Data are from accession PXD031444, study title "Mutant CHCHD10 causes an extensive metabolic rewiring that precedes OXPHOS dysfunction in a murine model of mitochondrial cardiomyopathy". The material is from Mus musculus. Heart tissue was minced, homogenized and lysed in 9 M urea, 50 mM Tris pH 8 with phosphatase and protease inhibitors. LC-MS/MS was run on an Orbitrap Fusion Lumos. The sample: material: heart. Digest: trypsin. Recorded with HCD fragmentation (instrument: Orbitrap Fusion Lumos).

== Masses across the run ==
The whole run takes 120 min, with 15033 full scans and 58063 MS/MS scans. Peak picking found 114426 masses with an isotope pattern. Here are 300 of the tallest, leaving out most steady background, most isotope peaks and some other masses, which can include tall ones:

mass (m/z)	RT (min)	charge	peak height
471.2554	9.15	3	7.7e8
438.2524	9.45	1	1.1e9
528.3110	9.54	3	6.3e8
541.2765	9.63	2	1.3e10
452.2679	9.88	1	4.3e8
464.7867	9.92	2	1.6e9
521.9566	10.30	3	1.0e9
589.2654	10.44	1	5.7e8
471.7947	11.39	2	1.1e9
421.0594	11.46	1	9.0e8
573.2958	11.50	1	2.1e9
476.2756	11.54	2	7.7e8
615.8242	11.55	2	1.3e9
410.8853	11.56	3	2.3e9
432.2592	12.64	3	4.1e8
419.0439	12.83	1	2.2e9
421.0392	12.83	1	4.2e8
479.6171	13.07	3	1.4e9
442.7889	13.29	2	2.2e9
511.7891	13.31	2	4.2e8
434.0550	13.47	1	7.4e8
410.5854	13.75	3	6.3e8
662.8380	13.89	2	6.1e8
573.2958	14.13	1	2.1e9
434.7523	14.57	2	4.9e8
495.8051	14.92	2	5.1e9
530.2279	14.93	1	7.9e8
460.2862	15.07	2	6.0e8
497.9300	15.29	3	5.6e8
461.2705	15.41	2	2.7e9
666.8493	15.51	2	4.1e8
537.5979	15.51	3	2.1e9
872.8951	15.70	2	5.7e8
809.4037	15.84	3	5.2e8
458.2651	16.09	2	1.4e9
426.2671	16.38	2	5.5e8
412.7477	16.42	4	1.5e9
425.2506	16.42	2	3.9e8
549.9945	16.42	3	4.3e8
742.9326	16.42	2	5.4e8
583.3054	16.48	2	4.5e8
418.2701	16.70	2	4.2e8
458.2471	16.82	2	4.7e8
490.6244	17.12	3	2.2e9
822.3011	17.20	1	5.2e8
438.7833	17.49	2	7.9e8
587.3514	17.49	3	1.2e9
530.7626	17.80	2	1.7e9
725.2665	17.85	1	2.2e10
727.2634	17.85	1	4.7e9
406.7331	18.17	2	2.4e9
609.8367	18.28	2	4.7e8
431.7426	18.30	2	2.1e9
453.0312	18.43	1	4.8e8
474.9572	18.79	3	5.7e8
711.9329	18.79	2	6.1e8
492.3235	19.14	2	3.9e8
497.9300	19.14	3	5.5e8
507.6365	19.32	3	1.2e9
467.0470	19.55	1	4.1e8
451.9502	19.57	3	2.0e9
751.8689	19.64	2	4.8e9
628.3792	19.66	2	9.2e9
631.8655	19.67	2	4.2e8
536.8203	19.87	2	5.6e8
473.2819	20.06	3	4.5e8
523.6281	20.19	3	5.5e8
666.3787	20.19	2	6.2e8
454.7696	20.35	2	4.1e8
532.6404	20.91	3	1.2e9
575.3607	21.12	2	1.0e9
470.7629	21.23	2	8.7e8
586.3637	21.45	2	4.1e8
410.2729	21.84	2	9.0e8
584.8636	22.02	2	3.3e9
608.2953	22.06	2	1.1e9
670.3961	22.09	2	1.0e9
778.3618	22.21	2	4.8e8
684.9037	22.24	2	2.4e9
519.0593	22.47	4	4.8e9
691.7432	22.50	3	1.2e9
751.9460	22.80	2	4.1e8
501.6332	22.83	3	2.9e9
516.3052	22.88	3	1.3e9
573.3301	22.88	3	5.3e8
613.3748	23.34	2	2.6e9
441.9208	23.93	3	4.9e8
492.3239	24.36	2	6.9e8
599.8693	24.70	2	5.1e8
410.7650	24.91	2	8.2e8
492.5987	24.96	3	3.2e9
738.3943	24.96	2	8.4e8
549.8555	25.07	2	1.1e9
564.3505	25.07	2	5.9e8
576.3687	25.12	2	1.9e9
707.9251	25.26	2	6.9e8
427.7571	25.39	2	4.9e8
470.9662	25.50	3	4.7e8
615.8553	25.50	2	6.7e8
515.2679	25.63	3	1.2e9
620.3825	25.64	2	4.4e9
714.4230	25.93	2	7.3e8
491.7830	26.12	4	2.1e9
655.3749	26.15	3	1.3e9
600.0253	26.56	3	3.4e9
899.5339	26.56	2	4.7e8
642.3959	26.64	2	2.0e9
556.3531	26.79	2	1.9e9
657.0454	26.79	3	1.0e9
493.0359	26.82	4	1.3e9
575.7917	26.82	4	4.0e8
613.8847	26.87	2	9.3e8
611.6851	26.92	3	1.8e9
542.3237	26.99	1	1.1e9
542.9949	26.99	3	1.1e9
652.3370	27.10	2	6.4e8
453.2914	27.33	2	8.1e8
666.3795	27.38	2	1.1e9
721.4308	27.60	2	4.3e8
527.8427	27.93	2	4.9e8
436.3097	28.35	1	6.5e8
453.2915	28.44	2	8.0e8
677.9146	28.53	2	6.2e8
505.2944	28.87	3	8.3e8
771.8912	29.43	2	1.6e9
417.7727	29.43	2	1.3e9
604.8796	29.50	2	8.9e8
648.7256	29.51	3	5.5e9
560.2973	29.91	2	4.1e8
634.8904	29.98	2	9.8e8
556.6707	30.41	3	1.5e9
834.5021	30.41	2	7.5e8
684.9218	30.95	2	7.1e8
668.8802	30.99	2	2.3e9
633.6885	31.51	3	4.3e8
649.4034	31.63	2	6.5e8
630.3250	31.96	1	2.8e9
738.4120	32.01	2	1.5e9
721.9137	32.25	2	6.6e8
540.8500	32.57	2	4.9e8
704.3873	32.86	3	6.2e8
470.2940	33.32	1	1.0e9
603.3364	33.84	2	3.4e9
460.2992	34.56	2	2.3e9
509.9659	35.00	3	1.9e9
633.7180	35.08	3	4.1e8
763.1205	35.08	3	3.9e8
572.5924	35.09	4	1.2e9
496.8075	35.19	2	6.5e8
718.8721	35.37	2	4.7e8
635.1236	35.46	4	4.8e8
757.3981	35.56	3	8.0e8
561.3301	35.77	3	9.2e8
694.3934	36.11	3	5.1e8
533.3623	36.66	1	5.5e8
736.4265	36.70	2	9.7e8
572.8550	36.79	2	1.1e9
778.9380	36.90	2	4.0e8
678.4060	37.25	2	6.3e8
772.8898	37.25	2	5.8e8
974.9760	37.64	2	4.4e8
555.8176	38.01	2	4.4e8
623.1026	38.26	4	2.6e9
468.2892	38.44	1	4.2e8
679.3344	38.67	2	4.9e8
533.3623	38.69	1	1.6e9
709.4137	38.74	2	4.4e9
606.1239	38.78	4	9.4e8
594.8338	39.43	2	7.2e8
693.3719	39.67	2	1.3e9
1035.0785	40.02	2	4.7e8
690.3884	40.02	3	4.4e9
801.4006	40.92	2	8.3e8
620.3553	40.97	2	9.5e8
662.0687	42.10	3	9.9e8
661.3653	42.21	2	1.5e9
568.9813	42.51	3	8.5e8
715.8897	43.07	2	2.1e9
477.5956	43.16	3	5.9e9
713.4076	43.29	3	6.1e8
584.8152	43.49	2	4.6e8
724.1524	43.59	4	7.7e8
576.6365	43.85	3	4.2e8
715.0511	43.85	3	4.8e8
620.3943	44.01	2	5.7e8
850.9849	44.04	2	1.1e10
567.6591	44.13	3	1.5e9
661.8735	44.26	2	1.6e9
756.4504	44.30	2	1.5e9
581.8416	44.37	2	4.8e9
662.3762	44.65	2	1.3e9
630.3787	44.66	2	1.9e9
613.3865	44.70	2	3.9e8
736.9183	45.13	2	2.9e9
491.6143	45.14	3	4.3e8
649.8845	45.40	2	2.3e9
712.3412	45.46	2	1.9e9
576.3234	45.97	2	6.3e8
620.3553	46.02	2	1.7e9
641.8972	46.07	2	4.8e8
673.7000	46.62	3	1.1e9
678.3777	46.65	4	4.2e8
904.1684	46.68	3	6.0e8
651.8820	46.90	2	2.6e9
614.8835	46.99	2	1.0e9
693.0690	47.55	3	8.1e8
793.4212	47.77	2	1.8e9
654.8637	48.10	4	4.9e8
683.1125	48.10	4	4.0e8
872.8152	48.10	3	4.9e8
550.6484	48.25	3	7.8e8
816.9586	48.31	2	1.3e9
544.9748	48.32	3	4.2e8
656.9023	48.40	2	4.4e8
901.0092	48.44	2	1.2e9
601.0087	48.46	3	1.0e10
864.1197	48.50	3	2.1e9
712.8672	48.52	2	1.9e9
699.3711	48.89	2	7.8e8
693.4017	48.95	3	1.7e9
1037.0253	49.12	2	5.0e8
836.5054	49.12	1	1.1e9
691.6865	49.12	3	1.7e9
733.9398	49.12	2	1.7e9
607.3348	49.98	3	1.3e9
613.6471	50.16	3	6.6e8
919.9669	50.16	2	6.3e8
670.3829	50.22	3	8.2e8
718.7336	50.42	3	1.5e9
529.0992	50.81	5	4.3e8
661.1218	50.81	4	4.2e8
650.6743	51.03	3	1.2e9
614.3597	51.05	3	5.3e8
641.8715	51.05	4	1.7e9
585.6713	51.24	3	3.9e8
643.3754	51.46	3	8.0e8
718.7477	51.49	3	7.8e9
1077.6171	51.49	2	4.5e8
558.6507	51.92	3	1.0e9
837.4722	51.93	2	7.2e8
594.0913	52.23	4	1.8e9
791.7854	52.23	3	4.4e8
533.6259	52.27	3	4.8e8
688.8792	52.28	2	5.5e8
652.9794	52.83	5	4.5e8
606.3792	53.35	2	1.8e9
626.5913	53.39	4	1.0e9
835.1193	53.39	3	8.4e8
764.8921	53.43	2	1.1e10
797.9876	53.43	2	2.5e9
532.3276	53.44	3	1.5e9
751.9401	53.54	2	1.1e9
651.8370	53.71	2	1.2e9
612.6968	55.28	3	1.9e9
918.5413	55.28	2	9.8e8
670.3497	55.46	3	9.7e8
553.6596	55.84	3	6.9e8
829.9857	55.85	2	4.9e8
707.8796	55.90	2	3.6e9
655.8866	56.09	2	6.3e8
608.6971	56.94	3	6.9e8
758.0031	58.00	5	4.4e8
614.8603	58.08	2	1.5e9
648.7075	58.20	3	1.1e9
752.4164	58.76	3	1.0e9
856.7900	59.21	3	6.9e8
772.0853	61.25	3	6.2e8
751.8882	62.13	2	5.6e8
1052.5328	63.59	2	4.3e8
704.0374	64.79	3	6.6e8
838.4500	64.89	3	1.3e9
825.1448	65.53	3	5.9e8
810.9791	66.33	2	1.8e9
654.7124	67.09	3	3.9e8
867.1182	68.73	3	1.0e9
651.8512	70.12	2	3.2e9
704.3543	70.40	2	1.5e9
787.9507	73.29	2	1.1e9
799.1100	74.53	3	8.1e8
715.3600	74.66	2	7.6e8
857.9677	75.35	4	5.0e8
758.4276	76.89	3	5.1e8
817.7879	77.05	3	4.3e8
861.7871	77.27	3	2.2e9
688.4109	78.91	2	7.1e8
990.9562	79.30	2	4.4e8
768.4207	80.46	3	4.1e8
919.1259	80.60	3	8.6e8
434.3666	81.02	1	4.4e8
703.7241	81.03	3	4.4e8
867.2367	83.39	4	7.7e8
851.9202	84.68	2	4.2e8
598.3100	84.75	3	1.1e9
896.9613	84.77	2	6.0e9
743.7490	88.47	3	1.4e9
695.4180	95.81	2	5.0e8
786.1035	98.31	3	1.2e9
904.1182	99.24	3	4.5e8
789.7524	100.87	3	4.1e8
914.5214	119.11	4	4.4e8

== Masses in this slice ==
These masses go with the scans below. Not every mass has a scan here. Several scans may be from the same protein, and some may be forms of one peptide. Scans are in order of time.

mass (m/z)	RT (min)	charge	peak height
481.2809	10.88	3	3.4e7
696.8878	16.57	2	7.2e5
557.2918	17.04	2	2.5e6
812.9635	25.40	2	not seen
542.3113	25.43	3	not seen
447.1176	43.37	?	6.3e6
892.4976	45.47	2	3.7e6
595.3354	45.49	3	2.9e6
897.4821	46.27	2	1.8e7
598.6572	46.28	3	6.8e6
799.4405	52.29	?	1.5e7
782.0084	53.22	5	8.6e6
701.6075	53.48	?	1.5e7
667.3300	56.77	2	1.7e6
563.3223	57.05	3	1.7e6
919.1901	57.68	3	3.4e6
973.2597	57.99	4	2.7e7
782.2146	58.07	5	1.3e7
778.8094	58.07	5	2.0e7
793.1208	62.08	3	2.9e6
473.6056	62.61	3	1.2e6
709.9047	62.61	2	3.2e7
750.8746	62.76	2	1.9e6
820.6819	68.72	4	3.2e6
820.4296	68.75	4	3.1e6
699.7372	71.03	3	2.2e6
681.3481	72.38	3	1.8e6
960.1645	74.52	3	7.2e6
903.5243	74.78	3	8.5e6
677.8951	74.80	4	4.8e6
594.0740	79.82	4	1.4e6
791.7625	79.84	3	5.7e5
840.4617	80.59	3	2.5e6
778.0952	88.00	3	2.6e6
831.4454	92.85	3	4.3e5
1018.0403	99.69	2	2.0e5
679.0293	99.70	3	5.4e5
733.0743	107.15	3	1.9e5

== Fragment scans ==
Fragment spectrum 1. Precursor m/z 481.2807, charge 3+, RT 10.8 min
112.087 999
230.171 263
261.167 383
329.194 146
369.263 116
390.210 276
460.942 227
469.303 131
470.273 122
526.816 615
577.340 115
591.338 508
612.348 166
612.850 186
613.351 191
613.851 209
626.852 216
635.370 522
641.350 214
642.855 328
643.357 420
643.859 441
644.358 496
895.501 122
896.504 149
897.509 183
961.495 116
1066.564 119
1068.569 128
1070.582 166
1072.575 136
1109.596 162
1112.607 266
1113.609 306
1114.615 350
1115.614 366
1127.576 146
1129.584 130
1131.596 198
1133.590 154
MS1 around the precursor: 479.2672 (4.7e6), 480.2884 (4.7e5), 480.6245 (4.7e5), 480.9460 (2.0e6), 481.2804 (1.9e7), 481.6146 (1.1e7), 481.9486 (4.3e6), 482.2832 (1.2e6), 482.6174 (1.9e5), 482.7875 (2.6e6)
Peptide matches: no reliable match

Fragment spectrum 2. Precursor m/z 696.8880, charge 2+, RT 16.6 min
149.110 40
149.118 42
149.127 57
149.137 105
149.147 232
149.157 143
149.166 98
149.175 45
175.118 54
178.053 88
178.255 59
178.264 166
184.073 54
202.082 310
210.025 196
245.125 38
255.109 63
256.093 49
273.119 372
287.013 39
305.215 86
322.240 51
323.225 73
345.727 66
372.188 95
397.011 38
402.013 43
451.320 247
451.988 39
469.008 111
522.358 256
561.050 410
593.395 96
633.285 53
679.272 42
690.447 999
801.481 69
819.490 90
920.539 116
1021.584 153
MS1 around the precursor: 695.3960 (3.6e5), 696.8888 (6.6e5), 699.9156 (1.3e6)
Peptide matches:
#1 NSAVTTEPAAK(+304.21) - near certain, 99%
Peak annotations: y(1) at 451.320; y(2) at 522.358; y(3) at 593.395; y(4) at 690.447; y(5) at 819.490; y(6) at 920.539; y(7) at 1021.584; b(2) at 202.082; b(3) at 273.119; b(4) at 372.188; y(5)-H2O at 801.481; b(2)-H2O at 184.073; b(3)-H2O at 255.109; b(3)-NH3 at 256.093; a(3) at 245.125; tag ion at 305.215

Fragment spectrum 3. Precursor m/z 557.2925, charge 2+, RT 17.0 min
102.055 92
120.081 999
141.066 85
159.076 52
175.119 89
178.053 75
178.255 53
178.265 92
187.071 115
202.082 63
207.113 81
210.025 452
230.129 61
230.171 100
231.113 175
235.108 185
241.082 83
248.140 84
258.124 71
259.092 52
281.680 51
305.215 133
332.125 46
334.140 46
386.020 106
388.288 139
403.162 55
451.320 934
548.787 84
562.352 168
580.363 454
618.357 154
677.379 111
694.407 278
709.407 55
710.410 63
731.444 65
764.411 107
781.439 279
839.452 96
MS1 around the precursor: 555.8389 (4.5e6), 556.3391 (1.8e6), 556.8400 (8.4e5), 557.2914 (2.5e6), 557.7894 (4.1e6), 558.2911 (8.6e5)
Peptide matches: unidentified

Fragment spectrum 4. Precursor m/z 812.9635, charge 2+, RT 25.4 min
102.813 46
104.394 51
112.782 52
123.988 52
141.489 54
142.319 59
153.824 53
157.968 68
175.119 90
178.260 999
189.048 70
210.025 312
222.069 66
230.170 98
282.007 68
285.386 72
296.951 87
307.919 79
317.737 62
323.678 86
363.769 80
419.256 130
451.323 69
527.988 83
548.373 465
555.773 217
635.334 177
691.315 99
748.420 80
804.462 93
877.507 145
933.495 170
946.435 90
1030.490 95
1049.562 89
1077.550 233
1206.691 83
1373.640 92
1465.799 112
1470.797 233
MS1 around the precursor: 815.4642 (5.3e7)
Peptide matches:
#1 (+304.21)-NSELGQGSPK(+304.21) - near certain, 99%
Peak annotations: y(1) at 451.323; y(2) at 548.373; y(6) at 877.507; b(1) at 419.256; b(3) at 635.334; b(4) at 748.420; b(6) at 933.495; b(8) at 1077.550; a(8) at 1049.562

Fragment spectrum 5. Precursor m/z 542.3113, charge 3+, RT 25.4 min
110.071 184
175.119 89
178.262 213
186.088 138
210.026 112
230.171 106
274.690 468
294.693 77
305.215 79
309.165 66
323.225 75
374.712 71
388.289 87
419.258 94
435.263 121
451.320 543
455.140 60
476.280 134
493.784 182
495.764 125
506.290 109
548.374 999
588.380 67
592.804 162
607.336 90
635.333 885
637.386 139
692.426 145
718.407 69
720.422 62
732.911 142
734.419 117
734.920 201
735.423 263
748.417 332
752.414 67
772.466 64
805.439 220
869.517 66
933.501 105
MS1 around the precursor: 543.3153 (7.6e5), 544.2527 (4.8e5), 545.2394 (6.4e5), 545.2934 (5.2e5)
The same neutral mass as scan 4, at another charge and at about the same time. The peaks in common include scan 4's b(1), b(3), b(4), b(6), y(1) and y(2).
Peptide matches:
#1 (+304.21)-NSELGQGSPK(+304.21) - near certain, 99%
Peak annotations: y(1) at 451.320; y(2) at 548.374; y(2)^2 at 274.690; y(4) at 692.426; b(1) at 419.258; b(2) at 506.290; b(3) at 635.333; b(4) at 748.417; b(5) at 805.439; b(6) at 933.501; a(3) at 607.336; a(4) at 720.422; internal GQ at 186.088; tag ion at 305.215

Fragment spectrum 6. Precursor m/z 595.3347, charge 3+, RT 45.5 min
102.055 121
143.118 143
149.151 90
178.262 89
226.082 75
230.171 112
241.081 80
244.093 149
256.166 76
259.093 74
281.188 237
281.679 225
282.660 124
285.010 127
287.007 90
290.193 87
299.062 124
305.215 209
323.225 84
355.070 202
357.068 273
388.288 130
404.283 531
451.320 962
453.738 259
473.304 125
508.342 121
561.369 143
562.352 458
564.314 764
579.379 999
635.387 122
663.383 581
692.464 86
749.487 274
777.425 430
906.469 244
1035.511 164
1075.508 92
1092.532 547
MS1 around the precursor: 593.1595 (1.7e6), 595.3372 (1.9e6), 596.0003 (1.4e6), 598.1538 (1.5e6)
Peptide matches:
#1 (+304.21)-VC(+57.02)VNEEGIQK(+304.21) - near certain, 99%
Peak annotations: y(1) at 451.320; y(2) at 579.379; y(2)^2 at 290.193; y(3) at 692.464; y(4) at 749.487; b(1) at 404.283; b(2) at 564.314; b(3) at 663.383; b(4) at 777.425; b(5) at 906.469; b(6) at 1035.511; b(7) at 1092.532; y(2)-H2O at 561.369; y(2)-NH3 at 562.352; y(2)-NH3^2 at 281.679; b(7)-NH3 at 1075.508; a(3) at 635.387; internal NE-H2O at 226.082; internal EE-H2O at 241.081; internal NE at 244.093; internal EE at 259.093; imm(E) at 102.055; tag ion at 305.215

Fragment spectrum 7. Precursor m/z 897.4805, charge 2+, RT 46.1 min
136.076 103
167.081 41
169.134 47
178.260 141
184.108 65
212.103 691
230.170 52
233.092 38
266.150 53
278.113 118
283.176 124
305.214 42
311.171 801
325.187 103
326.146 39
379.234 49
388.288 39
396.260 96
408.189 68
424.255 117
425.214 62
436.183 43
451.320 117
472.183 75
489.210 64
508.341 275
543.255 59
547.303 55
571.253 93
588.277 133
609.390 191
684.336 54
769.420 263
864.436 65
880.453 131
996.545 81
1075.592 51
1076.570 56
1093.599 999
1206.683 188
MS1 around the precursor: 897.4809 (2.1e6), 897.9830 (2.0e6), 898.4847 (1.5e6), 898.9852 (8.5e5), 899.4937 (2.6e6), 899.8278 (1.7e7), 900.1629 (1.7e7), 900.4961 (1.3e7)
Peptide matches:
#1 YNPNVLPVQC(+57.02)TGK(+304.21) - near certain, 99%
Peak annotations: y(1) at 451.320; y(2) at 508.341; y(3) at 609.390; y(4) at 769.420; y(6) at 996.545; y(7) at 1093.599; y(7)^2 at 547.303; y(8) at 1206.683; b(2) at 278.113; b(4) at 489.210; b(5) at 588.277; y(7)-H2O at 1075.592; y(7)-NH3 at 1076.570; b(4)-NH3 at 472.183; b(5)-NH3 at 571.253; b(6)-NH3 at 684.336; b(8)-NH3 at 880.453; internal NP-CO at 184.108; internal NP at 212.103; internal PNV at 311.171; internal PVQ at 325.187; internal NPN at 326.146; internal PNVL at 424.255; internal NPNV at 425.214; imm(Y) at 136.076; tag ion at 305.214

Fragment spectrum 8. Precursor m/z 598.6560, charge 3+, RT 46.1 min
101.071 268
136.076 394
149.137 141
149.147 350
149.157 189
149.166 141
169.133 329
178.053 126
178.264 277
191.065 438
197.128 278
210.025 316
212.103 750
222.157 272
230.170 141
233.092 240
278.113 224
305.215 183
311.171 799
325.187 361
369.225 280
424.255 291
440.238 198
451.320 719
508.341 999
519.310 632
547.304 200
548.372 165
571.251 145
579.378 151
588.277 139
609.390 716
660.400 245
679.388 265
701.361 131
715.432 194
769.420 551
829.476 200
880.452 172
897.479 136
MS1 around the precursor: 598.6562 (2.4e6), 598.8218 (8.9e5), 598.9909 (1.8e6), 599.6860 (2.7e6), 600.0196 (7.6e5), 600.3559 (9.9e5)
Same neutral mass as scan 7, in a different charge state and at about the same time. Recurring here: that scan's b(2), b(5), y(1), y(2), y(3), y(4) and y(7)^2.
Peptide matches:
#1 YNPNVLPVQC(+57.02)TGK(+304.21) - near certain, 99%
Peak annotations: y(1) at 451.320; y(2) at 508.341; y(3) at 609.390; y(4) at 769.420; y(7)^2 at 547.304; b(2) at 278.113; b(5) at 588.277; b(6) at 701.361; b(8) at 897.479; y(5)-H2O^2 at 440.238; b(5)-NH3 at 571.251; b(8)-NH3 at 880.452; internal PNV at 311.171; internal PVQ at 325.187; internal PNVL at 424.255; imm(Q) at 101.071; imm(Y) at 136.076; tag ion at 305.215

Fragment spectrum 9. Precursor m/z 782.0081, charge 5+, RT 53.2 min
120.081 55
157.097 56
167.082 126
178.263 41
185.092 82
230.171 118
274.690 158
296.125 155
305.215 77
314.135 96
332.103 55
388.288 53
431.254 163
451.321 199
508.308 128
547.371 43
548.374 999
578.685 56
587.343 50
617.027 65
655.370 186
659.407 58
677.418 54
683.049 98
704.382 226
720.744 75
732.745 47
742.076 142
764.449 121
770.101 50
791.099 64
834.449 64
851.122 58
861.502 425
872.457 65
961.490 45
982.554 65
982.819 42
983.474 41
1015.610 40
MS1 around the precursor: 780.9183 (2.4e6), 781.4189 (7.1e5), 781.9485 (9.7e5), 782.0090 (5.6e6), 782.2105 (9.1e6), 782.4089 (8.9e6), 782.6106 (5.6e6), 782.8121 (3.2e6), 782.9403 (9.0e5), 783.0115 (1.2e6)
Peptide matches:
#1 (+304.21)-YK(+304.21)DSAQK(+304.21)DDM(+15.99)IFEDC(+57.02)GNVPSEPK(+304.21) - near certain, 99%
Peak annotations: y(1) at 451.321; y(2) at 548.374; y(2)^2 at 274.690; y(3) at 677.418; y(4) at 764.449; y(5) at 861.502; y(5)^2 at 431.254; b(3) at 1015.610; b(3)^2 at 508.308; b(5)^2 at 587.343; b(7)^3 at 578.685; b(8)^3 at 617.027; b(9)^2 at 982.554; b(9)^3 at 655.370; b(10)^3 at 704.382; b(11)^3 at 742.076; b(12)^3 at 791.099; b(14)^3 at 872.457; b(17)^3 at 982.819; y(3)-H2O at 659.407; internal PS-CO at 157.097; internal PS-H2O at 167.082; internal PS at 185.092; internal PSE-H2O at 296.125; internal PSE at 314.135; internal C(+57.02)GN at 332.103; imm(F) at 120.081; tag ion at 305.215

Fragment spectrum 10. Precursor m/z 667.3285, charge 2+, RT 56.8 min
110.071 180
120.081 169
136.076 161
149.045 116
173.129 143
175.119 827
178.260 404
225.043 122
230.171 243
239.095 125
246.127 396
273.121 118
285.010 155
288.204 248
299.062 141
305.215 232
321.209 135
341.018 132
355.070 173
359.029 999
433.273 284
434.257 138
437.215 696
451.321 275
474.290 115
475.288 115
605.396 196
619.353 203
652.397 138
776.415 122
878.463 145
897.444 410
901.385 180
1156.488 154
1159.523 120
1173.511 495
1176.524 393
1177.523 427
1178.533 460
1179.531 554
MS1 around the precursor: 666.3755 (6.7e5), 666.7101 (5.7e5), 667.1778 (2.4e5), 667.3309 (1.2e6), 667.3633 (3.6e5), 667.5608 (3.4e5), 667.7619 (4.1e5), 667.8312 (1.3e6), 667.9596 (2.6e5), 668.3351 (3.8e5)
Peptide matches:
#1 (+304.21)-QWYDFDR - very likely, 95%
Peak annotations: y(1) at 175.119; y(3) at 437.215; y(6) at 901.385; b(1) at 433.273; b(2) at 619.353; b(4) at 897.444; y(2)-NH3 at 273.121; imm(F) at 120.081; imm(Y) at 136.076; tag ion at 305.215

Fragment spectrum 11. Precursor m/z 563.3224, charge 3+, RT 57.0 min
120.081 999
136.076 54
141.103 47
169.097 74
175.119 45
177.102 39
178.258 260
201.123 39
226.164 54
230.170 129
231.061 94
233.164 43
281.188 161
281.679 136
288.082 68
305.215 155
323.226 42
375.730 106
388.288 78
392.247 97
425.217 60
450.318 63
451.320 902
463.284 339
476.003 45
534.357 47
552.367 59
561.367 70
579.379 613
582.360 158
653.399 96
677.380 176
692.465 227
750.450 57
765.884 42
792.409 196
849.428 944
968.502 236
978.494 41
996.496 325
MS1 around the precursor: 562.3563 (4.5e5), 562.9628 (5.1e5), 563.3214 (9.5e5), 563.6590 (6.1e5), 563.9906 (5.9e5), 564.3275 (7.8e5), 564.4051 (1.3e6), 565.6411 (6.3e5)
Peptide matches:
#1 (+304.21)-SAVDDGFLQK(+304.21) - near certain, 99%
Peak annotations: y(1) at 451.320; y(1)^2 at 226.164; y(2) at 579.379; y(3) at 692.465; b(1) at 392.247; b(2) at 463.284; b(4) at 677.380; b(5) at 792.409; b(6) at 849.428; b(7) at 996.496; y(2)-H2O at 561.367; y(2)-NH3^2 at 281.679; b(7)-H2O at 978.494; a(3) at 534.357; a(7) at 968.502; internal DD at 231.061; internal DDG at 288.082; imm(F) at 120.081; tag ion at 305.215

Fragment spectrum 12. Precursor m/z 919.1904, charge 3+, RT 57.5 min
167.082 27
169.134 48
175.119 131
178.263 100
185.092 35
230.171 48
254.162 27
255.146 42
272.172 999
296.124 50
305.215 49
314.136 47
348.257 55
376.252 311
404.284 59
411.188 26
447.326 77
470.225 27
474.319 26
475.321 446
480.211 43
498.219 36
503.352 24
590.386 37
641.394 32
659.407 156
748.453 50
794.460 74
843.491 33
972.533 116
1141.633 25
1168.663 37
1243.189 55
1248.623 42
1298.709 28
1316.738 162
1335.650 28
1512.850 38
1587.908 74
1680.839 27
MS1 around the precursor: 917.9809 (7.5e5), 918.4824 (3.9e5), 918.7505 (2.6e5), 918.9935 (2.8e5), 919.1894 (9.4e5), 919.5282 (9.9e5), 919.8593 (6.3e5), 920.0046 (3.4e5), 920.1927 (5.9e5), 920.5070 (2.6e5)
Peptide matches:
#1 (+304.21)-AVPSPSEPVPESGVVSIK(+304.21)DPR - very likely, 90%
Peak annotations: y(1) at 175.119; y(2) at 272.172; y(12) at 1587.908; y(12)^2 at 794.460; b(1) at 376.252; b(2) at 475.321; b(4) at 659.407; b(6) at 843.491; b(7) at 972.533; b(9) at 1168.663; y(2)-H2O at 254.162; y(2)-NH3 at 255.146; b(4)-H2O at 641.394; a(1) at 348.257; a(2) at 447.326; internal PS-H2O at 167.082; internal PS at 185.092; internal PSE-H2O at 296.124; internal PSE at 314.136; internal PSEP at 411.188; internal PESGV at 470.225; internal PSPSE at 498.219; internal SIK(+304.21)D at 748.453; tag ion at 305.215

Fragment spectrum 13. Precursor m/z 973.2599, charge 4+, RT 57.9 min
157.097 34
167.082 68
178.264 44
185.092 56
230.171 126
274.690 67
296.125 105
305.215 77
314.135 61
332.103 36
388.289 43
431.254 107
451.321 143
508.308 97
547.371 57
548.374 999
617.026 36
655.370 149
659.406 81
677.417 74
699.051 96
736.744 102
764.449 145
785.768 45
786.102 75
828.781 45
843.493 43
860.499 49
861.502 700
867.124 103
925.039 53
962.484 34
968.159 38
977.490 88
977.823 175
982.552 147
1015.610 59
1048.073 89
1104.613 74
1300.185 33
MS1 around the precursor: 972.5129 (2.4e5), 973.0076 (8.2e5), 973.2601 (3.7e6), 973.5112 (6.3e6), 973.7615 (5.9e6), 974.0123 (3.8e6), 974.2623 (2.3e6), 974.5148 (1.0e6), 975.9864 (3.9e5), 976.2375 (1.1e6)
Against scan 9, the neutral mass is about 15.99 Da lighter. Recurring here: that scan's b(9)^3, y(1), y(2), y(2)^2, y(3), y(4), y(5) and y(5)^2. Moved by the same mass, divided by the ion's charge: that scan's b(10)^3 to 699.051, b(11)^3 to 736.744, b(12)^3 to 785.768, b(14)^3 to 867.124, b(17)^3 to 977.490.
Peptide matches:
#1 (+304.21)-YK(+304.21)DSAQK(+304.21)DDMIFEDC(+57.02)GNVPSEPK(+304.21) - near certain, 99%
Peak annotations: y(1) at 451.321; y(2) at 548.374; y(2)^2 at 274.690; y(3) at 677.417; y(4) at 764.449; y(5) at 861.502; y(5)^2 at 431.254; b(3) at 1015.610; b(3)^2 at 508.308; b(8)^2 at 925.039; b(8)^3 at 617.026; b(9)^2 at 982.552; b(9)^3 at 655.370; b(10)^2 at 1048.073; b(10)^3 at 699.051; b(11)^2 at 1104.613; b(11)^3 at 736.744; b(12)^3 at 785.768; b(13)^3 at 828.781; b(14)^2 at 1300.185; b(14)^3 at 867.124; b(17)^3 at 977.490; y(3)-H2O at 659.406; y(5)-H2O at 843.493; internal PS-CO at 157.097; internal PS-H2O at 167.082; internal PS at 185.092; internal PSE-H2O at 296.125; internal PSE at 314.135; internal C(+57.02)GN at 332.103; tag ion at 305.215; b(12)^3+i at 786.102; b(17)^3+i at 977.823

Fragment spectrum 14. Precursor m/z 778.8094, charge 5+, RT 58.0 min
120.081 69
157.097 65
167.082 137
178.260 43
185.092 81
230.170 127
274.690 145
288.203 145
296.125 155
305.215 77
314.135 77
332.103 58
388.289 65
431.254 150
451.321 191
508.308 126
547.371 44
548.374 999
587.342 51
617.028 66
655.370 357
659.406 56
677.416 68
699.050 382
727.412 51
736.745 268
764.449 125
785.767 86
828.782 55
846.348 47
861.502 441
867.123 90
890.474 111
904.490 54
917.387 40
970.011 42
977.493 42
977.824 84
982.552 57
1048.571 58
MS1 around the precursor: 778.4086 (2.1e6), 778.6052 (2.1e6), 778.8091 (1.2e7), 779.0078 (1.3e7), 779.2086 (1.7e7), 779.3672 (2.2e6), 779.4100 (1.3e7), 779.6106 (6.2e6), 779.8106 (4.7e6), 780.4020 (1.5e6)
The same neutral mass as scan 13, in a different charge state and at about the same time. The peaks in common include scan 13's b(17)^3, y(1), y(2), y(2)^2, y(3), y(4), y(5) and y(5)^2.
Peptide matches:
#1 (+304.21)-YK(+304.21)DSAQK(+304.21)DDMIFEDC(+57.02)GNVPSEPK(+304.21) - near certain, 99%
Peak annotations: y(1) at 451.321; y(2) at 548.374; y(2)^2 at 274.690; y(3) at 677.416; y(4) at 764.449; y(5) at 861.502; y(5)^2 at 431.254; b(3)^2 at 508.308; b(5)^2 at 587.342; b(8)^3 at 617.028; b(9)^2 at 982.552; b(9)^3 at 655.370; b(10)^3 at 699.050; b(11)^3 at 736.745; b(12)^3 at 785.767; b(13)^3 at 828.782; b(14)^3 at 867.123; b(17)^3 at 977.493; y(3)-H2O at 659.406; internal PS-CO at 157.097; internal PS-H2O at 167.082; internal PS at 185.092; internal PSE-H2O at 296.125; internal PSE at 314.135; internal C(+57.02)GN at 332.103; imm(F) at 120.081; tag ion at 305.215; b(17)^3+i at 977.824

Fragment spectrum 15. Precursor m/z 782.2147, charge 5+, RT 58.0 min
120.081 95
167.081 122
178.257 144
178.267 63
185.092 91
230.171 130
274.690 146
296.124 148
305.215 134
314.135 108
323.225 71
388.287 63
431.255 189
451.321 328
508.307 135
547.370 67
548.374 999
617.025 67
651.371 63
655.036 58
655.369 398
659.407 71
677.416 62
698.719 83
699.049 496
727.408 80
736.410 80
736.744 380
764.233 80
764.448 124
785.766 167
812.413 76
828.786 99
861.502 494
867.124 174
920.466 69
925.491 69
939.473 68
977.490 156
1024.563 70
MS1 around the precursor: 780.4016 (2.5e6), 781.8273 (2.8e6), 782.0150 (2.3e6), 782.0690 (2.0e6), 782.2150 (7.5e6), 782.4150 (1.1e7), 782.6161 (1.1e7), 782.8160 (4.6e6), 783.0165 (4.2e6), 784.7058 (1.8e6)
Peptide matches:
#1 (+304.21)-YK(+304.21)DSAQK(+304.21)DDM(+15.99)IFEDC(+57.02)GNVPSEPK(+304.21) at M+1 - very likely, 85%
Peak annotations: y(1) at 451.321; y(2) at 548.374; y(2)^2 at 274.690; y(3) at 677.416; y(4) at 764.448; y(5) at 861.502; y(5)^2 at 431.255; b(3)^2 at 508.307; b(6)^2 at 651.371; b(8)^3 at 617.025; b(9)^3 at 655.369; y(3)-H2O at 659.407; internal PS-H2O at 167.081; internal PS at 185.092; internal PSE-H2O at 296.124; internal PSE at 314.135; imm(F) at 120.081; tag ion at 305.215

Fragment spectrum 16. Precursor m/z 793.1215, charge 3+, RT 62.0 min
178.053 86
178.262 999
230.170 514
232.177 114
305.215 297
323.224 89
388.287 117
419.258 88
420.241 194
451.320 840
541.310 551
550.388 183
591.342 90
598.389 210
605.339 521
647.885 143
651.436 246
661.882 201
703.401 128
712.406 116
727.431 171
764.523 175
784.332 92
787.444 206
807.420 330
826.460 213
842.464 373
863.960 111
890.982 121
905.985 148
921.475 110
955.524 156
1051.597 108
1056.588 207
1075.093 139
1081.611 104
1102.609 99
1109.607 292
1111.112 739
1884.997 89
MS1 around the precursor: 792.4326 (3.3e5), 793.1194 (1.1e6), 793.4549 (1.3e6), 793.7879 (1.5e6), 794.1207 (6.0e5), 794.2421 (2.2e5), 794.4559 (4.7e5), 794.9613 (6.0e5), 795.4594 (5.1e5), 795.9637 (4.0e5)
Peptide matches:
#1 (+304.21)-DMK(+304.21)ETLGDDITVK(+304.21) - near certain, 99%
Peak annotations: y(1) at 451.320; y(2) at 550.388; y(3) at 651.436; y(4) at 764.523; y(7) at 1051.597; b(1) at 420.241; b(9)^2 at 807.420; b(10)^2 at 863.960; p-NH3^3 at 787.444; tag ion at 305.215

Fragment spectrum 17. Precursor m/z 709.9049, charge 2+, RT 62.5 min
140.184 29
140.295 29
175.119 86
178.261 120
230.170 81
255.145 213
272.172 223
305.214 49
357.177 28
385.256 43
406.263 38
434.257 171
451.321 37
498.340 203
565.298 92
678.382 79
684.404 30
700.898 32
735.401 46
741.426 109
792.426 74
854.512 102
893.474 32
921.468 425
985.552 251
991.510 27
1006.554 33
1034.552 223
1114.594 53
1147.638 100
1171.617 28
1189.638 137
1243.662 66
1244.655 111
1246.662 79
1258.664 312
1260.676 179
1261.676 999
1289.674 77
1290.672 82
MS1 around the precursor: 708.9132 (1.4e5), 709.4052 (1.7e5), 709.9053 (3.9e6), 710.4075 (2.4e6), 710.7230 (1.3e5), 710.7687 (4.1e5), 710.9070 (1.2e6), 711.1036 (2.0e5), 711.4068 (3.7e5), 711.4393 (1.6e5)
Peptide matches:
#1 (+304.21)-EMLGGEIIPR - near certain, 99%
Peak annotations: y(1) at 175.119; y(2) at 272.172; y(3) at 385.256; y(4) at 498.340; y(6) at 684.404; y(7) at 741.426; y(8) at 854.512; y(9) at 985.552; b(1) at 434.257; b(2) at 565.298; b(3) at 678.382; b(4) at 735.401; b(5) at 792.426; b(6) at 921.468; b(7) at 1034.552; b(8) at 1147.638; y(2)-NH3 at 255.145; a(1) at 406.263; a(6) at 893.474; a(7) at 1006.554; p-H2O^2 at 700.898; internal LGGE at 357.177; tag ion at 305.214

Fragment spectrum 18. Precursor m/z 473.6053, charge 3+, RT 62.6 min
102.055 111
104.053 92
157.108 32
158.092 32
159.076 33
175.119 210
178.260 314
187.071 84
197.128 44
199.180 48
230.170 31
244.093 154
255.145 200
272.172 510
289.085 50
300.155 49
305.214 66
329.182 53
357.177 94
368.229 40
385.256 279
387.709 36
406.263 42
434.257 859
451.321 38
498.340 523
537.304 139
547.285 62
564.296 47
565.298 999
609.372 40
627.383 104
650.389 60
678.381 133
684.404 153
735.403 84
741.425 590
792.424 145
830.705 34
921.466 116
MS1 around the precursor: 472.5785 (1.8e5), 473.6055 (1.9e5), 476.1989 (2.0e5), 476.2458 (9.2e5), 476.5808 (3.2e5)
The same neutral mass as scan 17, at another charge and at about the same time. The peaks in common include scan 17's b(5), b(6), y(1), y(2), y(3), y(4), y(6) and y(7).
Peptide matches:
#1 (+304.21)-EMLGGEIIPR - near certain, 99%
Peak annotations: y(1) at 175.119; y(2) at 272.172; y(3) at 385.256; y(4) at 498.340; y(5) at 627.383; y(6) at 684.404; y(7) at 741.425; b(1) at 434.257; b(2) at 565.298; b(3) at 678.381; b(4) at 735.403; b(5) at 792.424; b(6) at 921.466; y(1)-H2O at 157.108; y(1)-NH3 at 158.092; y(2)-NH3 at 255.145; y(3)-NH3 at 368.229; y(5)-H2O at 609.372; b(2)-H2O at 547.285; a(1) at 406.263; a(2) at 537.304; a(3) at 650.389; internal GE-CO at 159.076; internal GE at 187.071; internal GGE at 244.093; internal GEI at 300.155; internal LGGE at 357.177; imm(E) at 102.055; imm(M) at 104.053; tag ion at 305.214

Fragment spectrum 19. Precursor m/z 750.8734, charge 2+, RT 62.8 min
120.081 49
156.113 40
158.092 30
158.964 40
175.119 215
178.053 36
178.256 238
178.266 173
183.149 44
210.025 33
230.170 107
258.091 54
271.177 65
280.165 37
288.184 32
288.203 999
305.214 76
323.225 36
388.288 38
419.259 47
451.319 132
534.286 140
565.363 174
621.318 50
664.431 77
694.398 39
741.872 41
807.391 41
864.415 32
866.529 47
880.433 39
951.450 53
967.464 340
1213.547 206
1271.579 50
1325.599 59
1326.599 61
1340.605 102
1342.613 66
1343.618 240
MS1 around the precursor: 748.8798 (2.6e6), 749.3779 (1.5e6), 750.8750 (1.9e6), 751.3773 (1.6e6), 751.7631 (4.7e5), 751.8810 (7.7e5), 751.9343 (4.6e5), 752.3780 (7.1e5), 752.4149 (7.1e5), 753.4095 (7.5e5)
Peptide matches:
#1 (+304.21)-NDSWGSFDLR - near certain, 99%
Peak annotations: y(1) at 175.119; y(2) at 288.203; y(7) at 880.433; y(8) at 967.464; b(1) at 419.259; b(2) at 534.286; b(3) at 621.318; b(4) at 807.391; b(5) at 864.415; b(6) at 951.450; b(8) at 1213.547; y(1)-NH3 at 158.092; y(2)-NH3 at 271.177; p-H2O^2 at 741.872; imm(F) at 120.081; tag ion at 305.214

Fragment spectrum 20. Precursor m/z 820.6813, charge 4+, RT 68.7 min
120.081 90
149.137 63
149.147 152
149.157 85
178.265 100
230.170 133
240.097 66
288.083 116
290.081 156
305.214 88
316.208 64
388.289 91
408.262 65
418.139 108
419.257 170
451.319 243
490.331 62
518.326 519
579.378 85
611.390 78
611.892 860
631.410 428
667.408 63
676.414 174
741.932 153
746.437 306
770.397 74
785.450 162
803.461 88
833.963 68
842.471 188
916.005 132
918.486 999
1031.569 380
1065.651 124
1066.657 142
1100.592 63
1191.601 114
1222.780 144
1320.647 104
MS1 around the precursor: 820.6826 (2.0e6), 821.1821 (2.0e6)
Peptide matches:
#1 (+304.21)-NVIDGDLC(+57.02)EQFNSMEPNK(+304.21)QK(+304.21) at M+1 - near certain, 98%
Peak annotations: y(1) at 451.319; y(2) at 579.378; y(5) at 1222.780; y(5)^2 at 611.892; y(5)^3 at 408.262; y(6)^2 at 676.414; y(7)^2 at 741.932; y(8)^2 at 785.450; y(9)^2 at 842.471; y(10)^2 at 916.005; b(1) at 419.257; b(2) at 518.326; b(3) at 631.410; b(4) at 746.437; b(5) at 803.461; b(6) at 918.486; b(7) at 1031.569; b(8) at 1191.601; b(9) at 1320.647; y(6)-H2O^2 at 667.408; y(9)-NH3^2 at 833.963; a(2) at 490.331; internal DGD at 288.083; internal C(+57.02)E at 290.081; internal C(+57.02)EQ at 418.139; imm(F) at 120.081; tag ion at 305.214

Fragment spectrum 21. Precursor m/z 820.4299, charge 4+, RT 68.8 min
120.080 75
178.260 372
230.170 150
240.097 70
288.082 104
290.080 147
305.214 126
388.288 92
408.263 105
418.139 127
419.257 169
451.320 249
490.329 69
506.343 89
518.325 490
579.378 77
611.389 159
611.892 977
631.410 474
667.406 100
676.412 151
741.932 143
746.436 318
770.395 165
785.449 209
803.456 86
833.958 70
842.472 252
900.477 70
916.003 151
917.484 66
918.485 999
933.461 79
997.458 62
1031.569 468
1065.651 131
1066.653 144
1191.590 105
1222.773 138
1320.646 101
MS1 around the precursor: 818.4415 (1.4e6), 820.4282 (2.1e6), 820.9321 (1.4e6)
Peptide matches:
#1 (+304.21)-NVIDGDLC(+57.02)EQFNSMEPNK(+304.21)QK(+304.21) - near certain, 99%
Peak annotations: y(1) at 451.320; y(2) at 579.378; y(3)^2 at 506.343; y(5) at 1222.773; y(5)^2 at 611.892; y(5)^3 at 408.263; y(6)^2 at 676.412; y(7)^2 at 741.932; y(8)^2 at 785.449; y(9)^2 at 842.472; y(10)^2 at 916.003; b(1) at 419.257; b(2) at 518.325; b(3) at 631.410; b(4) at 746.436; b(5) at 803.456; b(6) at 918.485; b(7) at 1031.569; b(8) at 1191.590; b(9) at 1320.646; y(6)-H2O^2 at 667.406; y(9)-NH3^2 at 833.958; b(6)-H2O at 900.477; a(2) at 490.329; internal DGD at 288.082; internal C(+57.02)E at 290.080; internal C(+57.02)EQ at 418.139; imm(F) at 120.080; tag ion at 305.214

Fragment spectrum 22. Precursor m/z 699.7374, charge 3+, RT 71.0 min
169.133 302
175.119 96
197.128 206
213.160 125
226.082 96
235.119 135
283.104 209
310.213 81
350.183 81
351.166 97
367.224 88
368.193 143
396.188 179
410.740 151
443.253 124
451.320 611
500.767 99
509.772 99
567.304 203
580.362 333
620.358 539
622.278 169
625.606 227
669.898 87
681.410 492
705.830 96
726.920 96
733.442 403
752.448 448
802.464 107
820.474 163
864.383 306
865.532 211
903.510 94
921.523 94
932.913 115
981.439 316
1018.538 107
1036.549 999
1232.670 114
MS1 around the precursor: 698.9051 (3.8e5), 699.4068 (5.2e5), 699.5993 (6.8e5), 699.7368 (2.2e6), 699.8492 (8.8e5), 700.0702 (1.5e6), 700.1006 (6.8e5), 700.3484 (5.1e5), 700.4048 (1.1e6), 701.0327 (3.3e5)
Peptide matches:
#1 (+304.21)-SLDLSTDPVLATEK(+304.21) - near certain, 99%
Peak annotations: y(1) at 451.320; y(2) at 580.362; y(3) at 681.410; y(4) at 752.448; y(5) at 865.532; b(3) at 620.358; b(4) at 733.442; b(5) at 820.474; b(6) at 921.523; b(7) at 1036.549; b(9) at 1232.670; b(5)-H2O at 802.464; b(6)-H2O at 903.510; b(7)-H2O at 1018.538; internal PV-CO at 169.133; internal PV at 197.128; internal VL at 213.160; internal PVL at 310.213

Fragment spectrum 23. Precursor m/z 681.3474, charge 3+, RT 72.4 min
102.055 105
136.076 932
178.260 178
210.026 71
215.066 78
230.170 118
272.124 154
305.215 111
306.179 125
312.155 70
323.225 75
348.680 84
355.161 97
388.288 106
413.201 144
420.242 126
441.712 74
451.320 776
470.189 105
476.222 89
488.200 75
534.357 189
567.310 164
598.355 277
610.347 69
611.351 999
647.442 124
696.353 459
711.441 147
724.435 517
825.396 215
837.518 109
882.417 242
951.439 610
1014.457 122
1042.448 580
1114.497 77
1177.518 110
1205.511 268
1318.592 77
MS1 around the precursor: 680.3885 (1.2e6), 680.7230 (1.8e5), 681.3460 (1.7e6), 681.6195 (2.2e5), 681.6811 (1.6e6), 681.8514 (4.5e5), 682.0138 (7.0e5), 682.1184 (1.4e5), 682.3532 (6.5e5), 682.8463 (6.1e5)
Peptide matches:
#1 (+304.21)-DFEEGC(+57.02)YLLC(+57.02)K(+304.21) - near certain, 99%
Peak annotations: y(1) at 451.320; y(2) at 611.351; y(2)^2 at 306.179; y(3) at 724.435; y(4) at 837.518; b(1) at 420.242; b(2) at 567.310; b(3) at 696.353; b(4) at 825.396; b(5) at 882.417; b(6) at 1042.448; b(7) at 1205.511; b(8) at 1318.592; a(6) at 1014.457; a(7) at 1177.518; imm(E) at 102.055; imm(Y) at 136.076; tag ion at 305.215

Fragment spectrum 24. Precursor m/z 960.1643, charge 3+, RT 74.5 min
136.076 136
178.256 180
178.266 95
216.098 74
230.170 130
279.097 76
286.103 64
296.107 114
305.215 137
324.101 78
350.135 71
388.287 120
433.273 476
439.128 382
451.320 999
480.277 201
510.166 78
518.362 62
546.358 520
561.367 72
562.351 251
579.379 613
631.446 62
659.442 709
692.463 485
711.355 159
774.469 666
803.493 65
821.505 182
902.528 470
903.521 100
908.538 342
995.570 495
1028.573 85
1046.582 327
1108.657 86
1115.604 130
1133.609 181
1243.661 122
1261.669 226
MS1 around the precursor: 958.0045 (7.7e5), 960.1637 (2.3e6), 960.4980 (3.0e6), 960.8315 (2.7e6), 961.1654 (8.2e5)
Peptide matches:
#1 (+304.21)-QLLDQGSSQC(+57.02)YDALSSELQK(+304.21) - near certain, 99%
Peak annotations: y(1) at 451.320; y(2) at 579.379; y(3) at 692.463; y(4) at 821.505; y(5) at 908.538; y(6) at 995.570; y(7) at 1108.657; b(1) at 433.273; b(2) at 546.358; b(3) at 659.442; b(4) at 774.469; b(5) at 902.528; b(7) at 1046.582; b(8) at 1133.609; b(9) at 1261.669; y(2)-H2O at 561.367; y(2)-NH3 at 562.351; y(4)-H2O at 803.493; b(7)-H2O at 1028.573; b(8)-H2O at 1115.604; b(9)-H2O at 1243.661; a(2) at 518.362; a(3) at 631.446; internal SQ at 216.098; internal YD at 279.097; internal C(+57.02)Y-CO at 296.107; internal C(+57.02)Y at 324.101; internal YDA at 350.135; internal C(+57.02)YD at 439.128; internal C(+57.02)YDA at 510.166; imm(Y) at 136.076; tag ion at 305.215

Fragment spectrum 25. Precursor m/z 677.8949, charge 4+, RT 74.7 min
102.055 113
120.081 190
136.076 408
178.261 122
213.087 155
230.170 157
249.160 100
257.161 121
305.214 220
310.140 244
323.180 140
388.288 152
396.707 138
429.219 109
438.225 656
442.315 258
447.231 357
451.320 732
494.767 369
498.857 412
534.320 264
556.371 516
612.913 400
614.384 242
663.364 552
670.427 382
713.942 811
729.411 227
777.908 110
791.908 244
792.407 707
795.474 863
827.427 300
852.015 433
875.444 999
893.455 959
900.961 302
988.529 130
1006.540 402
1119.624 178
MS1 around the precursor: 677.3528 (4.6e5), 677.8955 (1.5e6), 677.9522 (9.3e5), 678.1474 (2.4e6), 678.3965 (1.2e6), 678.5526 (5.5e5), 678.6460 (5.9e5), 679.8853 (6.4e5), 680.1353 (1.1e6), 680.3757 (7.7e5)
Peptide matches:
#1 (+304.21)-AGTEETILYSDIDLK(+304.21)K(+304.21) - near certain, 99%
Peak annotations: y(1) at 451.320; y(2)^2 at 442.315; y(3)^2 at 498.857; y(4)^2 at 556.371; y(5)^2 at 612.913; y(6)^2 at 670.427; y(7)^2 at 713.942; y(8)^2 at 795.474; y(9)^2 at 852.015; b(3) at 534.320; b(4) at 663.364; b(5) at 792.407; b(6) at 893.455; b(7) at 1006.540; b(8) at 1119.624; b(6)-H2O at 875.444; b(7)-H2O at 988.529; imm(E) at 102.055; imm(Y) at 136.076; tag ion at 305.214

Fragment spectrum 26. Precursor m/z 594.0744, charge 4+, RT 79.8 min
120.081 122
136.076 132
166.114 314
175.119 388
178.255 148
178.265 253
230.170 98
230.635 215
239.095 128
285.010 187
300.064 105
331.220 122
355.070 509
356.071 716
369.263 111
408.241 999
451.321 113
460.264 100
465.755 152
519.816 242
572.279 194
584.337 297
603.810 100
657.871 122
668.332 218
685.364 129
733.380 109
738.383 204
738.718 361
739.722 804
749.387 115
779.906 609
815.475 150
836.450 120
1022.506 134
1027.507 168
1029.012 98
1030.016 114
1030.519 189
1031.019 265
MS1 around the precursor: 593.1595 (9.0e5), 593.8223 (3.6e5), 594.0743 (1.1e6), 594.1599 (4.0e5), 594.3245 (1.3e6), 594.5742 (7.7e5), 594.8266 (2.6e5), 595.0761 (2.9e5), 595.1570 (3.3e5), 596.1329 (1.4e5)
Peptide matches:
#1 (+304.21)-K(+304.21)WDEFEDLLEERR - near certain, 99%
Peak annotations: y(1) at 175.119; y(2) at 331.220; y(2)^2 at 166.114; y(3) at 460.264; y(3)^2 at 230.635; y(6) at 815.475; y(6)^2 at 408.241; y(7)^2 at 465.755; y(9)^2 at 603.810; y(10)^2 at 668.332; b(1)^2 at 369.263; b(3)^2 at 519.816; b(4)^2 at 584.337; b(5)^2 at 657.871; b(7)^2 at 779.906; b(8)^2 at 836.450; y(4)-NH3 at 572.279; y(5)-NH3 at 685.364; imm(F) at 120.081

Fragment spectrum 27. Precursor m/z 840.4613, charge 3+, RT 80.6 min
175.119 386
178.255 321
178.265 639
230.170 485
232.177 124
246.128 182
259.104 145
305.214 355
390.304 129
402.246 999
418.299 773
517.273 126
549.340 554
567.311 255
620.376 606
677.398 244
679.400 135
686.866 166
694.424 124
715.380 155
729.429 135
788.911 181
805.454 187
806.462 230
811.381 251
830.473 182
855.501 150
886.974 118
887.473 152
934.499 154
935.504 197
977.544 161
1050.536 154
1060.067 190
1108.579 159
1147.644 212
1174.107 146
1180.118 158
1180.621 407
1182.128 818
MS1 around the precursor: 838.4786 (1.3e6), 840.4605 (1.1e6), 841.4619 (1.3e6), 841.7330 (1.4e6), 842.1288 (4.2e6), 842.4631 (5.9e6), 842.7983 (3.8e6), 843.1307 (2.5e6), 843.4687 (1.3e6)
Peptide matches:
#1 (+304.21)-FDEDEK(+304.21)GFITIVDVQR - near certain, 99%
Peak annotations: y(1) at 175.119; y(3) at 402.246; y(4) at 517.273; y(6) at 729.429; y(7) at 830.473; y(10) at 1147.644; b(2) at 567.311; b(4) at 811.381; b(6)^2 at 686.866; b(7)^2 at 715.380; b(8)^2 at 788.911; b(10)-H2O^2 at 886.974; b(10)-NH3^2 at 887.473; tag ion at 305.214

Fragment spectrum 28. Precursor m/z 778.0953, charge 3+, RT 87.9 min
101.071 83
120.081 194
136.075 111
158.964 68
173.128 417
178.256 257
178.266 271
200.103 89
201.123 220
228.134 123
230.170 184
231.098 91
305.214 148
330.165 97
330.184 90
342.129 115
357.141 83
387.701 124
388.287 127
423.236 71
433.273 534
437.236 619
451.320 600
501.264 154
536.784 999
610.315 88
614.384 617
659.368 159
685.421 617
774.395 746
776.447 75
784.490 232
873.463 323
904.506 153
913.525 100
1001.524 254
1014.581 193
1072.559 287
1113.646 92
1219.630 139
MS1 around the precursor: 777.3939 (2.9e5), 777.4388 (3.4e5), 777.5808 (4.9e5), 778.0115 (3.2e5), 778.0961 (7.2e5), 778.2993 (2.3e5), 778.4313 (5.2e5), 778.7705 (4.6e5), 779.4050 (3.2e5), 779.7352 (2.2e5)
Peptide matches:
#1 (+304.21)-QPEDVQAFVTEVAYK(+304.21) - near certain, 99%
Peak annotations: y(1) at 451.320; y(2) at 614.384; y(3) at 685.421; y(4) at 784.490; y(5) at 913.525; y(6) at 1014.581; y(7) at 1113.646; b(1) at 433.273; b(3) at 659.368; b(4) at 774.395; b(5) at 873.463; b(6) at 1001.524; b(7) at 1072.559; b(8) at 1219.630; internal VT-CO at 173.128; internal QA at 200.103; internal VT at 201.123; internal VQ at 228.134; internal TE at 231.098; internal VTE at 330.165; internal PED at 342.129; imm(Q) at 101.071; imm(F) at 120.081; imm(Y) at 136.075; tag ion at 305.214

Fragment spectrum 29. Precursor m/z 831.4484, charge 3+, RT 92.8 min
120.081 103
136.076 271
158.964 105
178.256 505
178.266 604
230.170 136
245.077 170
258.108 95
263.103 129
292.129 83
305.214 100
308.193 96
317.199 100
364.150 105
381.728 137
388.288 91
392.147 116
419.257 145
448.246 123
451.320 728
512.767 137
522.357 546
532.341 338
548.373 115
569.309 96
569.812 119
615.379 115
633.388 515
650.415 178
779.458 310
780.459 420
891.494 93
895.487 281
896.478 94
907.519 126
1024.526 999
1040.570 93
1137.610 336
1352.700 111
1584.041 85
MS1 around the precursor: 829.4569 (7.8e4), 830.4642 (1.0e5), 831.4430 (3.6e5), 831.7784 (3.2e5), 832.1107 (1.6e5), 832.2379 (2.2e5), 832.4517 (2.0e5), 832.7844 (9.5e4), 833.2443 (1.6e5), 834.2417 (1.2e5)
Peptide matches:
#1 (+304.21)-NITFDELVDAYQEQAK(+304.21) - near certain, 99%
Peak annotations: y(1) at 451.320; y(2) at 522.357; y(3) at 650.415; y(4) at 779.458; y(5) at 907.519; b(1) at 419.257; b(2) at 532.341; b(3) at 633.388; b(4) at 780.459; b(5) at 895.487; b(6) at 1024.526; b(7) at 1137.610; y(3)-NH3^2 at 317.199; b(3)-H2O at 615.379; internal DE at 245.077; internal QE at 258.108; internal FD at 263.103; internal YQ at 292.129; internal TFD at 364.150; internal FDE at 392.147; imm(F) at 120.081; imm(Y) at 136.076; tag ion at 305.214

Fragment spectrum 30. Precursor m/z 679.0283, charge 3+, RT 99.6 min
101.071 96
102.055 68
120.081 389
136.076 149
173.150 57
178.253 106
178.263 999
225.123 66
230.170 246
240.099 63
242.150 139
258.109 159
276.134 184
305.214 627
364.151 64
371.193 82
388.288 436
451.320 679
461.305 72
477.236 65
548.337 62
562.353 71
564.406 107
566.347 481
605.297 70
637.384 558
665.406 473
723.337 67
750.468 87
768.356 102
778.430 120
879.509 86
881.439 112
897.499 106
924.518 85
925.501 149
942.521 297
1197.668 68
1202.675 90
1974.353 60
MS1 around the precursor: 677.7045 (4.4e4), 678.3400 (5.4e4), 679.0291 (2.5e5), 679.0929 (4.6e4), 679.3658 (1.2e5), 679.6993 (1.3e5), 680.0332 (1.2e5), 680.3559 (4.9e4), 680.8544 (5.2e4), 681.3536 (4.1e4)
Peptide matches:
#1 LQEAYYIFQELADK(+304.21) - near certain, 99%
Peak annotations: y(1) at 451.320; y(2) at 566.347; y(3) at 637.384; y(4) at 750.468; y(5) at 879.509; b(2) at 242.150; b(3) at 371.193; b(5) at 605.297; b(6) at 768.356; b(7) at 881.439; y(2)-H2O at 548.337; b(2)-NH3 at 225.123; internal EAY at 364.151; imm(Q) at 101.071; imm(E) at 102.055; imm(F) at 120.081; imm(Y) at 136.076; tag ion at 305.214

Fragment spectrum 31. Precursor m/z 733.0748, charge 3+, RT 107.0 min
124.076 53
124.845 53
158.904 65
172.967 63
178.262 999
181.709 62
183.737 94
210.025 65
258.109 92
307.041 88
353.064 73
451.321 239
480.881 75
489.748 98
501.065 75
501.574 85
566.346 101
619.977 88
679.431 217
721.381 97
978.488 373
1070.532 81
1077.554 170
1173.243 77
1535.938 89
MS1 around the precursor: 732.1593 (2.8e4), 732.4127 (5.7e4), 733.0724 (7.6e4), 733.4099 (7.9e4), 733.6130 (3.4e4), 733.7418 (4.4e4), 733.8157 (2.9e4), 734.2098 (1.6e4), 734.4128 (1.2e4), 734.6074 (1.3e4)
Peptide matches:
#1 (+304.21)-WETAEGVLQEALDK(+304.21) - very likely, 90%
Peak annotations: y(1) at 451.321; y(2) at 566.346; y(3) at 679.431; b(3) at 721.381; b(6) at 978.488; b(7) at 1077.554; internal AEG at 258.109

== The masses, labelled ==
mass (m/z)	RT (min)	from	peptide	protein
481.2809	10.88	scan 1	unlabelled	-
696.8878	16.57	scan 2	NSAVTTEPAAK(+304.21)	Map4
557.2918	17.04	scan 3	unlabelled	-
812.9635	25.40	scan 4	(+304.21)-NSELGQGSPK(+304.21)	Map4
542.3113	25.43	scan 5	(+304.21)-NSELGQGSPK(+304.21)	Map4
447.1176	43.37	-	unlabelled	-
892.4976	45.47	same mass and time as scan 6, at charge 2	(+304.21)-VC(+57.02)VNEEGIQK(+304.21)	Gnpat
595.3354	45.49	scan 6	(+304.21)-VC(+57.02)VNEEGIQK(+304.21)	Gnpat
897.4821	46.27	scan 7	YNPNVLPVQC(+57.02)TGK(+304.21)	Atp1b1
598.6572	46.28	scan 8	YNPNVLPVQC(+57.02)TGK(+304.21)	Atp1b1
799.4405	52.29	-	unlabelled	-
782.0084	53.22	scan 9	(+304.21)-YK(+304.21)DSAQK(+304.21)DDM(+15.99)IFEDC(+57.02)GNVPSEPK(+304.21)	Atp1b1
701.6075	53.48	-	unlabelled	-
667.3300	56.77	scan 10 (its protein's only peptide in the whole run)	(+304.21)-QWYDFDR	Hectd1 (rests on one peptide)
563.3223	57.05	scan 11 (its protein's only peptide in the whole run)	(+304.21)-SAVDDGFLQK(+304.21)	Dbh (rests on one peptide)
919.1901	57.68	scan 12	(+304.21)-AVPSPSEPVPESGVVSIK(+304.21)DPR	Map4
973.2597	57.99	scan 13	(+304.21)-YK(+304.21)DSAQK(+304.21)DDMIFEDC(+57.02)GNVPSEPK(+304.21)	Atp1b1
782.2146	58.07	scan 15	(+304.21)-YK(+304.21)DSAQK(+304.21)DDM(+15.99)IFEDC(+57.02)GNVPSEPK(+304.21) at M+1	Atp1b1
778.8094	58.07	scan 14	(+304.21)-YK(+304.21)DSAQK(+304.21)DDMIFEDC(+57.02)GNVPSEPK(+304.21)	Atp1b1
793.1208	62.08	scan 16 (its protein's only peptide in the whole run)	(+304.21)-DMK(+304.21)ETLGDDITVK(+304.21)	Sppl2a (rests on one peptide)
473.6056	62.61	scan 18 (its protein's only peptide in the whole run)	(+304.21)-EMLGGEIIPR	Ddb1 (rests on one peptide)
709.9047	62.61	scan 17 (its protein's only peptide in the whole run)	(+304.21)-EMLGGEIIPR	Ddb1 (rests on one peptide)
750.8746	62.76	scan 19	(+304.21)-NDSWGSFDLR	Nufip2
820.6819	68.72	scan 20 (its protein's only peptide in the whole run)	(+304.21)-NVIDGDLC(+57.02)EQFNSMEPNK(+304.21)QK(+304.21) at M+1	Sf3b3 (rests on one peptide)
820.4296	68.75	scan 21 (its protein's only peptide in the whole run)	(+304.21)-NVIDGDLC(+57.02)EQFNSMEPNK(+304.21)QK(+304.21)	Sf3b3 (rests on one peptide)
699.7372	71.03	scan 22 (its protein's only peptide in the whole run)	(+304.21)-SLDLSTDPVLATEK(+304.21)	Agt (rests on one peptide)
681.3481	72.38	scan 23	(+304.21)-DFEEGC(+57.02)YLLC(+57.02)K(+304.21)	Gnpat
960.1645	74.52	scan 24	(+304.21)-QLLDQGSSQC(+57.02)YDALSSELQK(+304.21)	Gnpat
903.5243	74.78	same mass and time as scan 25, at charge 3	(+304.21)-AGTEETILYSDIDLK(+304.21)K(+304.21)	Nit2
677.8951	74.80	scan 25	(+304.21)-AGTEETILYSDIDLK(+304.21)K(+304.21)	Nit2
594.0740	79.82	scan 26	(+304.21)-K(+304.21)WDEFEDLLEERR	Gnpat
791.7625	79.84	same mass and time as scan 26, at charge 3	(+304.21)-K(+304.21)WDEFEDLLEERR	Gnpat
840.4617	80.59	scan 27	(+304.21)-FDEDEK(+304.21)GFITIVDVQR	Gpd2
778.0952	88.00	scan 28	(+304.21)-QPEDVQAFVTEVAYK(+304.21)	Gnpat
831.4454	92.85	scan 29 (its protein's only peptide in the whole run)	(+304.21)-NITFDELVDAYQEQAK(+304.21)	Mtr (rests on one peptide)
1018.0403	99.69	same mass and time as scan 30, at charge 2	LQEAYYIFQELADK(+304.21)	Cope
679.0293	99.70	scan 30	LQEAYYIFQELADK(+304.21)	Cope
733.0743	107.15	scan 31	(+304.21)-WETAEGVLQEALDK(+304.21)	Cope

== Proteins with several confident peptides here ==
- Scans 2, 4, 5 and 12: 3 peptides of Microtubule-associated protein (Map4, A0A0G2JFH2). These scans cover residues 427-447, 587-596 and 637-647 of its 1441 residues.
- Scans 6, 23, 24, 26 and 28: 5 peptides of Dihydroxyacetone phosphate acyltransferase (Gnpat, P98192). These scans cover residues 30-42, 136-145, 357-371, 534-544 and 608-627 of its 678 residues.
- Scans 7, 8, 9, 13, 14 and 15: 2 peptides of Sodium/potassium-transporting ATPase subunit beta-1 (Atp1b1, P14094). These scans cover residues 112-134 and 205-217 of its 304 residues.
- Scans 30 and 31: 2 peptides of Coatomer subunit epsilon (Cope, O89079). These scans cover residues 198-211 and 232-245 of its 308 residues.